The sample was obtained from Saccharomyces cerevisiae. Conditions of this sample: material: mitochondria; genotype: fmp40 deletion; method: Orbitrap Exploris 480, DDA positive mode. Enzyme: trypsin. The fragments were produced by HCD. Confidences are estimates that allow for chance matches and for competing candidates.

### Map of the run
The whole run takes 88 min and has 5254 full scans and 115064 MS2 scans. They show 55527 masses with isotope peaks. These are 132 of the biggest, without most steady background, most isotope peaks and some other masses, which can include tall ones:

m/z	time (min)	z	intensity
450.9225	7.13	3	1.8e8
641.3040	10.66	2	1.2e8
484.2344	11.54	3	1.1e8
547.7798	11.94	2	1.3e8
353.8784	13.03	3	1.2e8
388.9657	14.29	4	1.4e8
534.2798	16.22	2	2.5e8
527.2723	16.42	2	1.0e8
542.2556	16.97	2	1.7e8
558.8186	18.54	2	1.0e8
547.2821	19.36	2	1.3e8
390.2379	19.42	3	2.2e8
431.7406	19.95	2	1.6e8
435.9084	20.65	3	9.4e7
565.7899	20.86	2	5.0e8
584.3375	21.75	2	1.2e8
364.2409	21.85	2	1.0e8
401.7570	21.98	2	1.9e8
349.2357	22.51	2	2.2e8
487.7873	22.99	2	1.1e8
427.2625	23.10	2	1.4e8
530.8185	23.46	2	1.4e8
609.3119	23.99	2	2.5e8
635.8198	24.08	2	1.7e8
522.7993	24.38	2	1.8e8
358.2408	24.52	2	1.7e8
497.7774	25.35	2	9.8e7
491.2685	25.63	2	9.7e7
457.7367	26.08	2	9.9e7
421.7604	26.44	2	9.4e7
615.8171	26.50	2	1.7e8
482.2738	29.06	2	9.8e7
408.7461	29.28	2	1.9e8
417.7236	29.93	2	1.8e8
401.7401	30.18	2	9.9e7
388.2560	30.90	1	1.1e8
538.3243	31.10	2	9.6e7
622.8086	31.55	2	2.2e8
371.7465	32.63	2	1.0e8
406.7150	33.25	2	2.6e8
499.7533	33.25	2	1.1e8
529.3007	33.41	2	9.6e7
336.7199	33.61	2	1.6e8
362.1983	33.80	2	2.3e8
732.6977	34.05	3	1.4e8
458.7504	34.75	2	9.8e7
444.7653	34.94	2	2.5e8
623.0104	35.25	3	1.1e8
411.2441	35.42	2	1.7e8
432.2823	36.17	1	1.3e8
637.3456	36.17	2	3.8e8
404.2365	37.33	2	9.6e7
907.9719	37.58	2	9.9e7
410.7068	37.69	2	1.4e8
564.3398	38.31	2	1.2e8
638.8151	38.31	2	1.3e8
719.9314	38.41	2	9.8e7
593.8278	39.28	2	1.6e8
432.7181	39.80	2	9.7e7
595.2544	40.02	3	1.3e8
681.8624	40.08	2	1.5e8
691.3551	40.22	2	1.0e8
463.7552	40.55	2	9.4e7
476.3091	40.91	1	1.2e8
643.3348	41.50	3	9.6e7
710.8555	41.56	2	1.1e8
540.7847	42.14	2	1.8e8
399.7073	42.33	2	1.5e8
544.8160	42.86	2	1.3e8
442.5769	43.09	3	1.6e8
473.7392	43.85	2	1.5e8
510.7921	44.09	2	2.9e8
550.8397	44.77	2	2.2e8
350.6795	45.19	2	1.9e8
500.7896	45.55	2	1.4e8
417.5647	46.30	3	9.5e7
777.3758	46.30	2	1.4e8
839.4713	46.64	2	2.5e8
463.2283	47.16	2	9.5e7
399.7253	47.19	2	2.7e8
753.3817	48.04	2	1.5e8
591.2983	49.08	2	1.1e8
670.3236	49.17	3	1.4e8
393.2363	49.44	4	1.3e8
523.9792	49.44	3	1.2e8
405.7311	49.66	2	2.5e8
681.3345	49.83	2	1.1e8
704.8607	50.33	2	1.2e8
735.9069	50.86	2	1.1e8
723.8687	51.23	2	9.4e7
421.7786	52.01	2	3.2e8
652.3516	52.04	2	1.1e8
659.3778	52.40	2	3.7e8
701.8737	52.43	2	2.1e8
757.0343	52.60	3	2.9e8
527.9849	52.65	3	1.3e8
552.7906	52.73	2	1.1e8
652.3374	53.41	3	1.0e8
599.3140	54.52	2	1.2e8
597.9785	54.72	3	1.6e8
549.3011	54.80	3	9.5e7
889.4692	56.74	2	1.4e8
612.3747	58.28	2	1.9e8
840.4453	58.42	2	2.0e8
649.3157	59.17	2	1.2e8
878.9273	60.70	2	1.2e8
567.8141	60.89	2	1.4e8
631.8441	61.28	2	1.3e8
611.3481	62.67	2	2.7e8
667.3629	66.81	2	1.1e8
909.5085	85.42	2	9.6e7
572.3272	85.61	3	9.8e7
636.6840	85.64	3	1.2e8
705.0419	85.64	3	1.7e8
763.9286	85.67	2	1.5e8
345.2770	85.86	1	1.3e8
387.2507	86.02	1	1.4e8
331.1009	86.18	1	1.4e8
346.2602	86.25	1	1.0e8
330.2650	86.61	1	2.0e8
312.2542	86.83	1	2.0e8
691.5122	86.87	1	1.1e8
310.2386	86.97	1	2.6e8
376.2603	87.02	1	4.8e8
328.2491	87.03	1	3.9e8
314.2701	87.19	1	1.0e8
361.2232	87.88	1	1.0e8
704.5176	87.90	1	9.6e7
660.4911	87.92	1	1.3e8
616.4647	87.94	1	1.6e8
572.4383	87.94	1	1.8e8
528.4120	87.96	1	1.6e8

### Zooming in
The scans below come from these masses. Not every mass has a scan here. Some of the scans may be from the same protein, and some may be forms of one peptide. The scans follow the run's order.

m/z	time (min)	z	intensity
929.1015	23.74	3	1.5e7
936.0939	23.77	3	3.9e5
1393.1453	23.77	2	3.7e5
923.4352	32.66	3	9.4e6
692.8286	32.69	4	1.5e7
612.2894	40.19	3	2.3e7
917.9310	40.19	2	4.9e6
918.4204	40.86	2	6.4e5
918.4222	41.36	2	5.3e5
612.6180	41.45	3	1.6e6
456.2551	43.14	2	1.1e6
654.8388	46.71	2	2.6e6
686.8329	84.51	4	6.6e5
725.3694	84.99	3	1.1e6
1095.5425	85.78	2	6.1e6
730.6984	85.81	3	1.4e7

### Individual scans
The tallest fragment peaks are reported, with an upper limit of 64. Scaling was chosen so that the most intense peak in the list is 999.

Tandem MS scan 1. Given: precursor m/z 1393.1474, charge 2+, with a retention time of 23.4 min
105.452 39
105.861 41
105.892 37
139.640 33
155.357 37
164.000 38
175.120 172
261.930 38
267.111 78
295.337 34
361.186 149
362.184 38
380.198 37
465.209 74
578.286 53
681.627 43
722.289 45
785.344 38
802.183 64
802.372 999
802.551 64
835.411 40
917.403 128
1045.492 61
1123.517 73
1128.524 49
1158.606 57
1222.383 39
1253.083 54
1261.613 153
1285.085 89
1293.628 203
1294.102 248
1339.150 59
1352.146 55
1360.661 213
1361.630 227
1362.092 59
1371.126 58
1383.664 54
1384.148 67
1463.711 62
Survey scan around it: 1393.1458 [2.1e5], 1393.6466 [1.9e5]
Proposed peptides: {"TPHEIQEANSVDM(ox)SALKDPQTDADR with an M+1 precursor": "85%"}
Ion assignments: 802.372 is y7, 175.120 is y1, 361.186 is y3, 917.403 is y8, 1285.085 is y23-NH3²⁺, 267.111 is HE internal, 465.209 is b4, 1384.148 is prec-NH3²⁺, 1045.492 is y9, 578.286 is b5, 835.411 is b7, 785.344 is y7-NH3

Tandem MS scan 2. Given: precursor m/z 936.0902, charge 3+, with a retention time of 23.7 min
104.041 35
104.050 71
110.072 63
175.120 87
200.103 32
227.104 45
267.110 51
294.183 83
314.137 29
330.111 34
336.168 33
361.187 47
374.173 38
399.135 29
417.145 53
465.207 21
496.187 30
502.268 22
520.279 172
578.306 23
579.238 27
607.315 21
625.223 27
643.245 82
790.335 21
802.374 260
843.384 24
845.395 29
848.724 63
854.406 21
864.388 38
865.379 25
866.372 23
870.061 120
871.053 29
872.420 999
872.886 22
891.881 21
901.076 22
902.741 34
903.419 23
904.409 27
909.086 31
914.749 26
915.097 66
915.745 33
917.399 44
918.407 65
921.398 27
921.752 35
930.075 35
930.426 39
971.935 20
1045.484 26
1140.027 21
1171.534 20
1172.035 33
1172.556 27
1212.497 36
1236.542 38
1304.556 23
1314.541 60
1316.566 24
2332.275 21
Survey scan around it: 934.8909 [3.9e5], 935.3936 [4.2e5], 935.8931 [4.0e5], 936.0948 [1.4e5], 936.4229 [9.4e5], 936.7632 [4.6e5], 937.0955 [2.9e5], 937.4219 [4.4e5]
Proposed peptides: {"TPHEIQEANSVDMSALKDPQTDADR and a potassium ion in place of a proton (+37.956 Da), position not fixed by the fragments": "40%"}
Ion assignments: 802.374 is y7, 175.120 is y1, 104.050 is M immonium, 110.072 is H immonium, 361.187 is y3, 917.399 is y8, 930.426 is prec-NH3³⁺, 930.075 is prec-H2O³⁺, 336.168 is b3, 1172.035 is y21²⁺+i, 1045.484 is y9, 1316.566 is b24²⁺, 1304.556 is y23²⁺, 465.207 is b4, 1171.534 is y21²⁺

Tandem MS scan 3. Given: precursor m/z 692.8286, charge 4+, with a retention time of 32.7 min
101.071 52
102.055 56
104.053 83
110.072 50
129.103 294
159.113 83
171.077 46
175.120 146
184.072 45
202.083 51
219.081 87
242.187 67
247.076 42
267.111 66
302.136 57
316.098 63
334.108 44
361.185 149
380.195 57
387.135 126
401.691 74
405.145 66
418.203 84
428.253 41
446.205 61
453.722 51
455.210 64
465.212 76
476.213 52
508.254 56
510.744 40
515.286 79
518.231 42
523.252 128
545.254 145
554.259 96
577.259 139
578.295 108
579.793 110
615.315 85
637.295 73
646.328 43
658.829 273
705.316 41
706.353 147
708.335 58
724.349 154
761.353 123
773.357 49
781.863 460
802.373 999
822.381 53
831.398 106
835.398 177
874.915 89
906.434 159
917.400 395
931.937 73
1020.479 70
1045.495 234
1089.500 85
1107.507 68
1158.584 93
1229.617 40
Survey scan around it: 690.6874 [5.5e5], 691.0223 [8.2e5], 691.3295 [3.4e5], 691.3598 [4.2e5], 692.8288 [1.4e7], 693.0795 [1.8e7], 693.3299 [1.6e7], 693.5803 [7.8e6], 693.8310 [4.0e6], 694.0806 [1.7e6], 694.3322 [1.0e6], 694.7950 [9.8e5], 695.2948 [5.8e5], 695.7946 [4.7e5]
Proposed peptides: {"TPHEIQEANSVDMSALKDPQTDADR": "99%"}
Ion assignments: 802.373 is y7, 781.863 is y14²⁺, 917.400 is y8, 658.829 is y12²⁺, 1045.495 is y9, 835.398 is b7, 906.434 is b8, 724.349 is y13²⁺, 361.185 is y3, 706.353 is b6, 175.120 is y1, 545.254 is b10-H2O²⁺, 577.259 is y5, 523.252 is y9²⁺, 579.793 is y10²⁺, 578.295 is b5, 831.398 is y15²⁺, 554.259 is b10²⁺, 1158.584 is y10, 874.915 is y16²⁺, 219.081 is MS internal, 1089.500 is b10-H2O, 615.315 is y11²⁺, 418.203 is b7²⁺, 104.053 is M immonium, 465.212 is b4, 401.691 is y7²⁺, 931.937 is y17²⁺, 1020.479 is b9, 1107.507 is b10, 242.187 is LK internal, 267.111 is HE internal, 405.145 is DMSA internal, 316.098 is DMS-H2O internal, 380.195 is HEI internal, 302.136 is SVD internal, 102.055 is E immonium, 508.254 is HEIQ internal, 476.213 is y4, 101.071 is Q immonium, 453.722 is b8²⁺, 202.083 is NS internal, 110.072 is H immonium, 773.357 is y14-NH3²⁺, 184.072 is NS-H2O internal, 334.108 is DMS internal, 247.076 is DM internal, 428.253 is ALKD internal, 705.316 is y6, 510.744 is b9²⁺, 1229.617 is y11

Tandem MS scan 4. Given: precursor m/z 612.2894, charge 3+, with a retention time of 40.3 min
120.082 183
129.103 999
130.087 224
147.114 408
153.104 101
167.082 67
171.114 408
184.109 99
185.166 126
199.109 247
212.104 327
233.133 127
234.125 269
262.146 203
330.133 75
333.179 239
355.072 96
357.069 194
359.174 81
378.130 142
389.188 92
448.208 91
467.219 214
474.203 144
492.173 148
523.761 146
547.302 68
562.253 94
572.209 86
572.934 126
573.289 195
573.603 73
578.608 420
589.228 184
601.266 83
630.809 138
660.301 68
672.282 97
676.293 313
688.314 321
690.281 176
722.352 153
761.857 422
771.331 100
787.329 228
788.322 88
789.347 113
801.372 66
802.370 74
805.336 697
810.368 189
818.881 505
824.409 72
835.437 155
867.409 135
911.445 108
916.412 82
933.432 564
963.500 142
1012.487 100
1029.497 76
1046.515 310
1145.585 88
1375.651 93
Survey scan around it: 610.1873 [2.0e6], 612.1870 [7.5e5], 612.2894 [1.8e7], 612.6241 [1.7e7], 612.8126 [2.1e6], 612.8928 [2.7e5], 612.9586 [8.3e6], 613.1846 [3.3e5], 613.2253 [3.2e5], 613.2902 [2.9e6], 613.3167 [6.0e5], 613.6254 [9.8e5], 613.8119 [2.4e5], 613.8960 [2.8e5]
Proposed peptides: {"TPNFDDVLKENNDADK": "99%"}
Ion assignments: 129.103 is y1-H2O, 805.336 is y7, 933.432 is y8, 818.881 is y14²⁺, 761.857 is y13²⁺, 578.608 is y15³⁺, 147.114 is y1, 171.114 is a2, 212.104 is PN internal, 676.293 is y6, 1046.515 is y9, 199.109 is b2, 333.179 is y3, 787.329 is y7-H2O, 130.087 is y1-NH3, 467.219 is y8²⁺, 573.289 is y10²⁺, 810.368 is y14-NH3²⁺, 589.228 is PNFDD internal, 120.082 is F immonium, 690.281 is b6, 492.173 is NFDD internal, 523.761 is y9²⁺, 474.203 is PNFD internal, 378.130 is FDD internal, 630.809 is y11²⁺, 867.409 is y15²⁺, 789.347 is b7, 771.331 is b7-H2O, 184.109 is PN-CO internal, 562.253 is y5, 1375.651 is y12, 448.208 is y4, 1145.585 is y10, 916.412 is y8-NH3, 359.174 is PNF internal, 1029.497 is y9-NH3, 330.133 is y6-NH3²⁺

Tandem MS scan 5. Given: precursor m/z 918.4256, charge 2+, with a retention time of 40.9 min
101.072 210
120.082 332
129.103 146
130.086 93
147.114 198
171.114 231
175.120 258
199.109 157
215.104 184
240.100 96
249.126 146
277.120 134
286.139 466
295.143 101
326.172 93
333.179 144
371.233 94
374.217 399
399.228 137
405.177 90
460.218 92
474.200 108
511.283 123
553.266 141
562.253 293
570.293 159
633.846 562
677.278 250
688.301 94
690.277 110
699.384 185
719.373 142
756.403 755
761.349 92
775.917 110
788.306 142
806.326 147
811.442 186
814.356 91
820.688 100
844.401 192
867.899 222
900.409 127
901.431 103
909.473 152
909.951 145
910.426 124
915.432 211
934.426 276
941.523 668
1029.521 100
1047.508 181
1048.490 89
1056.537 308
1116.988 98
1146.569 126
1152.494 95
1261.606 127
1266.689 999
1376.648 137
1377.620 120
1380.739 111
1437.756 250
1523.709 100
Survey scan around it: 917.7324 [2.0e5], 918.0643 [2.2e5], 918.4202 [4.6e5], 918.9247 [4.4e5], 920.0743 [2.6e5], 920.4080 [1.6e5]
Compared with scan 4, this peptide measures about 0.99 Da heavier. Recurring here: scan 4's b2, b6, y1, y3 and y5. Moved by the same mass: scan 4's y6 to 677.278, y7 to 806.326, y8 to 934.426, y9 to 1047.508, y10 to 1146.569.
Proposed peptides: {"TPNFDDVLKEN(deam)NDADK": "95%"}
Ion assignments: 120.082 is F immonium, 562.253 is y5, 934.426 is y8, 677.278 is y6, 171.114 is a2, 867.899 is y15²⁺, 147.114 is y1, 1047.508 is y9, 199.109 is b2, 806.326 is y7, 129.103 is y1-H2O, 333.179 is y3, 788.306 is y7-H2O, 1376.648 is y12, 1261.606 is y11, 1146.569 is y10, 690.277 is b6, 474.200 is PNFD internal, 295.143 is b3-H2O, 1523.709 is y13, 688.301 is PNFDDV internal, 371.233 is LKE internal, 130.086 is y1-NH3, 460.218 is b4

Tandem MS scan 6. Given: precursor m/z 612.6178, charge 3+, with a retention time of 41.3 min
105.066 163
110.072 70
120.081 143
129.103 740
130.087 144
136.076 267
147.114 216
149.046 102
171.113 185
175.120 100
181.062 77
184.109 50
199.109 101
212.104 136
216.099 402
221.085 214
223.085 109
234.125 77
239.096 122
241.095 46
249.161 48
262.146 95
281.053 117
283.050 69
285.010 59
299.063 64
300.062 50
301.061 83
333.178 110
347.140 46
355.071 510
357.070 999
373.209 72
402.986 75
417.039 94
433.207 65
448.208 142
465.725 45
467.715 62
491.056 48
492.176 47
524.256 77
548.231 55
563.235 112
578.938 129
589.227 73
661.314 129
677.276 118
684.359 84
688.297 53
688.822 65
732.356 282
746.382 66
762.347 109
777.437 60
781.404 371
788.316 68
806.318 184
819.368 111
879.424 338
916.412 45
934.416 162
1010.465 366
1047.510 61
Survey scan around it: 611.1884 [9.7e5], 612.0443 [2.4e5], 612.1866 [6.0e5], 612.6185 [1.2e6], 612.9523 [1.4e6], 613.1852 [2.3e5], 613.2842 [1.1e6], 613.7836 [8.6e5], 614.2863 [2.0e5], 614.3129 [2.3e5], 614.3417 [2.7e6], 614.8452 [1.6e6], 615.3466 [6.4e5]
Same neutral mass as scan 5, at another charge and at about the same time. A modification may sit on another residue here, which would move the fragments between the two sites. The peaks in common include that scan's b2, y1, y3, y6, y7, y8 and y9.
Proposed peptides: {"TPNFDDVLKENN(deam)DADK": "95%"}
Ion assignments: 129.103 is y1-H2O, 147.114 is y1, 171.113 is a2, 806.318 is y7, 934.416 is y8, 130.087 is y1-NH3, 120.081 is F immonium, 448.208 is y4, 578.938 is y15³⁺, 677.276 is y6, 563.235 is y5, 819.368 is y14²⁺, 333.178 is y3, 762.347 is y13²⁺, 199.109 is b2, 262.146 is y2, 524.256 is y9²⁺, 589.227 is PNFDD internal, 788.316 is y7-H2O, 688.822 is y12²⁺, 467.715 is y8²⁺, 1047.510 is y9, 688.297 is PNFDDV internal, 492.176 is NFDD internal, 916.412 is y8-H2O

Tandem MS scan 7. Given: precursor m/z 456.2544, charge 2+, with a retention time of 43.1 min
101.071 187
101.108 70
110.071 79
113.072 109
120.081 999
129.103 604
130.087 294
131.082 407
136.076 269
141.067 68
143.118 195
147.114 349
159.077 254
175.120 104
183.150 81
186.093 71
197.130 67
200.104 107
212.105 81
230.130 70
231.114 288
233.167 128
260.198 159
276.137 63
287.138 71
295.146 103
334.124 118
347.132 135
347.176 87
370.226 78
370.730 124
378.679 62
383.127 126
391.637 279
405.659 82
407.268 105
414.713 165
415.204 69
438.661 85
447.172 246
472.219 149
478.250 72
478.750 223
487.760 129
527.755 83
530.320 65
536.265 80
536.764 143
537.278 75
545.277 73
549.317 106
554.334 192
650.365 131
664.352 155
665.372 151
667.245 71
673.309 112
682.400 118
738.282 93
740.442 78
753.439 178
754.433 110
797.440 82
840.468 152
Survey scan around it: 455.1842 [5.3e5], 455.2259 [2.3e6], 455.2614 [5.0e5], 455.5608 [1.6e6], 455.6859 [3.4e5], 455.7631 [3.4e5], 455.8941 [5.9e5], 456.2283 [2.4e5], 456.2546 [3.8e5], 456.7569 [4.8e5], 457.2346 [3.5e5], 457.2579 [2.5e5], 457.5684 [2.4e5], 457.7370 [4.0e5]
Proposed peptides: {"ASAQFFLK": "99%"}
Ion assignments: 120.081 is F immonium, 129.103 is y1-H2O, 131.082 is a2, 147.114 is y1, 130.087 is y1-NH3, 159.077 is b2, 554.334 is y4, 101.071 is Q immonium, 753.439 is y6, 260.198 is y2, 840.468 is y7, 665.372 is y5-NH3, 682.400 is y5, 407.268 is y3, 347.176 is AQF internal, 212.105 is b3-H2O, 287.138 is SAQ internal, 101.108 is K immonium, 141.067 is b2-H2O

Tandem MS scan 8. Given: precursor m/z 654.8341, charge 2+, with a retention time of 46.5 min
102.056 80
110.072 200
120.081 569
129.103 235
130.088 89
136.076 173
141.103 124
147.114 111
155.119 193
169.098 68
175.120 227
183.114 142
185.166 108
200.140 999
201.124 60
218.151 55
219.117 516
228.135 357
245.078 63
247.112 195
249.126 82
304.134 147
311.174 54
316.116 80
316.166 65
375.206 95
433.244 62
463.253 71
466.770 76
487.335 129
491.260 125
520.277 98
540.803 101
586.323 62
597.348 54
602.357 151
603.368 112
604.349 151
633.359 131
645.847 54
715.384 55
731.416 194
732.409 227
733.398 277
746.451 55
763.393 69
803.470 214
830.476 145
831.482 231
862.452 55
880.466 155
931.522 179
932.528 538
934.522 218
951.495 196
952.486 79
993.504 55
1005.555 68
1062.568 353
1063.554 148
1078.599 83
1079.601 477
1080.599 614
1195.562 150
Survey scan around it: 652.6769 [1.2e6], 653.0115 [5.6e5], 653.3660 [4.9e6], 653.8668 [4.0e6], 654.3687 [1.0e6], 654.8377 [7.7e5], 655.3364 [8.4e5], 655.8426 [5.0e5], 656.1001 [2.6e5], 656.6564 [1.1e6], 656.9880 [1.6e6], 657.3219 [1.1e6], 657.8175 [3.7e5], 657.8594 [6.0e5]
Proposed peptides: {"M(ox)VGAMGLLSSAGAK": "90%"}
Ion assignments: 200.140 is y2-H2O, 219.117 is a2, 1062.568 is y12, 129.103 is y1-H2O, 803.470 is y9, 247.112 is b2, 304.134 is b3, 183.114 is b2-CH4SO, 633.359 is y7, 147.114 is y1, 520.277 is y6, 130.088 is y1-NH3, 1005.555 is y11, 433.244 is y5, 201.124 is y2-NH3, 218.151 is y2, 746.451 is y8, 311.174 is b4-CH4SO

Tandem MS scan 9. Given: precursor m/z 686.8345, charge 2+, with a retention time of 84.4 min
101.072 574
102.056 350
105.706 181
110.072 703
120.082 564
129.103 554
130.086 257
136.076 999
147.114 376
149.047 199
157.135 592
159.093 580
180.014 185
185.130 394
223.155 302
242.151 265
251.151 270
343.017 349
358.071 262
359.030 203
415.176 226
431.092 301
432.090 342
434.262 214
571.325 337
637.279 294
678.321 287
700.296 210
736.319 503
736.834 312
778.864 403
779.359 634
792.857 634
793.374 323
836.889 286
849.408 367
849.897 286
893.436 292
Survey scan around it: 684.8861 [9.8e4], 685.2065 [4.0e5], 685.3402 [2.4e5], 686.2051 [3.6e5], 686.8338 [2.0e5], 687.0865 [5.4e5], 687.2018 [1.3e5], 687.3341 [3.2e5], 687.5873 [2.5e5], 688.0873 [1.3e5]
Proposed peptides: none found

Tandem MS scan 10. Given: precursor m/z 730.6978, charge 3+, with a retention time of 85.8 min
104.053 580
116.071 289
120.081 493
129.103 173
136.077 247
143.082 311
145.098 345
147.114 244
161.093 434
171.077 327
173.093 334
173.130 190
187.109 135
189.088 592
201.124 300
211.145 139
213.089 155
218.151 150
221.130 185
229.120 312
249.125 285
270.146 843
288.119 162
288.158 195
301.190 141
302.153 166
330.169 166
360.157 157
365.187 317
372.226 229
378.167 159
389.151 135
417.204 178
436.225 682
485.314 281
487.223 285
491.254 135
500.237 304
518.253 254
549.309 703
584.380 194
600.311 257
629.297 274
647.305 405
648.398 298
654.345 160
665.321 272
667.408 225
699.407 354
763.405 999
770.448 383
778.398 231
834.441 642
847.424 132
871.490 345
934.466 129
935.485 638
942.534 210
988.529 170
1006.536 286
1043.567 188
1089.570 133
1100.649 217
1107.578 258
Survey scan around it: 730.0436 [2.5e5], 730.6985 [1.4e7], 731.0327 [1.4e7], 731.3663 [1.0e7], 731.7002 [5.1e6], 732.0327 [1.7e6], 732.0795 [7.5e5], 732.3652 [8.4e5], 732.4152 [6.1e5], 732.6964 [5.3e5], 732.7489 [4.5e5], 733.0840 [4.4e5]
Proposed peptides: {"STVETFISSMTATADVLAM(ox)AK": "99%"}
Ion assignments: 763.405 is y7, 270.146 is b3-H2O, 549.309 is y5, 436.225 is y4, 834.441 is y8, 935.485 is y9, 189.088 is b2, 104.053 is M immonium, 120.081 is F immonium, 161.093 is a2, 647.305 is b6-H2O, 770.448 is y8-CH4SO, 699.407 is y7-CH4SO, 871.490 is y9-CH4SO, 145.098 is TA-CO internal, 173.093 is TA internal, 171.077 is b2-H2O, 365.187 is y3, 229.120 is VE internal, 500.237 is b5-H2O, 201.124 is y2-NH3, 1006.536 is y10, 249.125 is TF internal, 485.314 is y5-CH4SO, 665.321 is b6, 1107.578 is y11, 518.253 is b5, 147.114 is y1, 778.398 is b7, 372.226 is y4-CH4SO, 942.534 is y10-CH4SO, 288.158 is b3, 584.380 is y6-CH4SO, 221.130 is TF-CO internal, 417.204 is b4, 129.103 is y1-H2O, 988.529 is y10-H2O, 330.169 is TVE internal, 288.119 is TAD internal, 378.167 is ETF internal, 360.157 is ETF-H2O internal, 218.151 is y2, 301.190 is y3-CH4SO, 491.254 is ETFI internal, 1089.570 is y11-H2O, 847.424 is b8-H2O, 934.466 is b9-H2O

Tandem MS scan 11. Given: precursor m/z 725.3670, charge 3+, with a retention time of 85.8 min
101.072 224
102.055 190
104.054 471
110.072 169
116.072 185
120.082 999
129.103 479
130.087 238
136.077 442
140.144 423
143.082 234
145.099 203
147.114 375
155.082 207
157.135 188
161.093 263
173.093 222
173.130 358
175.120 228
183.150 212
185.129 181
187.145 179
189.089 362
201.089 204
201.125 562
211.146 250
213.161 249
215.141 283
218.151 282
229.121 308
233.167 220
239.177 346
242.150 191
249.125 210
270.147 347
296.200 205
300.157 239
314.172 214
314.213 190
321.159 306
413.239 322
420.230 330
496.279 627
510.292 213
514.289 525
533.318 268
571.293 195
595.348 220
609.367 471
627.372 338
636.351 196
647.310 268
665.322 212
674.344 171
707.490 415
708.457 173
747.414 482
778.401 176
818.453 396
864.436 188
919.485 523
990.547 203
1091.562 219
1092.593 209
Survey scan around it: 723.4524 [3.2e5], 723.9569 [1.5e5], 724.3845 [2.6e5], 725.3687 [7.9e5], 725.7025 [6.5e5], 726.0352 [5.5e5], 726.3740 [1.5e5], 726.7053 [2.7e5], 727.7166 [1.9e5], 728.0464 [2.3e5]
Compared with scan 10, this peptide measures about 15.99 Da lighter. Shared peaks include scan 10's b2, b6, b7, y1 and y2. Moved by the same mass: scan 10's y4 to 420.230, y5 to 533.318, y7 to 747.414, y8 to 818.453, y10 to 990.547.
Proposed peptides: {"STVETFISSMTATADVLAMAK": "99%"}
Ion assignments: 120.082 is F immonium, 201.125 is y2-NH3, 747.414 is y7, 129.103 is y1-H2O, 104.054 is M immonium, 818.453 is y8, 147.114 is y1, 189.089 is b2, 270.147 is b3-H2O, 420.230 is y4, 218.151 is y2, 533.318 is y5, 647.310 is b6-H2O, 161.093 is a2, 130.087 is y1-NH3, 665.322 is b6, 990.547 is y10, 102.055 is E immonium, 778.401 is b7

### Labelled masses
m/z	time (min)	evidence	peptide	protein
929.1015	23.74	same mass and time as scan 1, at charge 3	TPHEIQEANSVDM(ox)SALKDPQTDADR with an M+1 precursor	RIP1
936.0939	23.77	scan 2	TPHEIQEANSVDMSALKDPQTDADR with a potassium ion in place of a proton (+37.956 Da); the site is not settled (only a guess)	RIP1, if the peptide is right
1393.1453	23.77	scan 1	TPHEIQEANSVDM(ox)SALKDPQTDADR with an M+1 precursor	RIP1
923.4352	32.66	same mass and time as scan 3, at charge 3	TPHEIQEANSVDMSALKDPQTDADR	RIP1
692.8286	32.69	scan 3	TPHEIQEANSVDMSALKDPQTDADR	RIP1
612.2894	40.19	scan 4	TPNFDDVLKENNDADK	RIP1
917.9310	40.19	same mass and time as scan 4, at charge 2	TPNFDDVLKENNDADK	RIP1
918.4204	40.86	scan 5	TPNFDDVLKEN(deam)NDADK	RIP1
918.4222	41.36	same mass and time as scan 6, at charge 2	TPNFDDVLKENN(deam)DADK	RIP1
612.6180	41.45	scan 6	TPNFDDVLKENN(deam)DADK	RIP1
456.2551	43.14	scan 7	ASAQFFLK	CHA1
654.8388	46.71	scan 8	M(ox)VGAMGLLSSAGAK	RIP1
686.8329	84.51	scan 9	unlabelled	-
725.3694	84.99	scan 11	STVETFISSMTATADVLAMAK	RIP1
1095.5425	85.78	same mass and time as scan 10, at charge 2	STVETFISSMTATADVLAM(ox)AK	RIP1
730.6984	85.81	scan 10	STVETFISSMTATADVLAM(ox)AK	RIP1

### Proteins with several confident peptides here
- Scans 1, 3, 4, 5, 6, 8, 10 and 11: 4 peptides of Cytochrome b-c1 complex subunit Rieske, mitochondrial (RIP1, P08067). These scans cover residues 36-51, 59-93 and 122-146 of its 215 residues. Scan 2 may belong here too.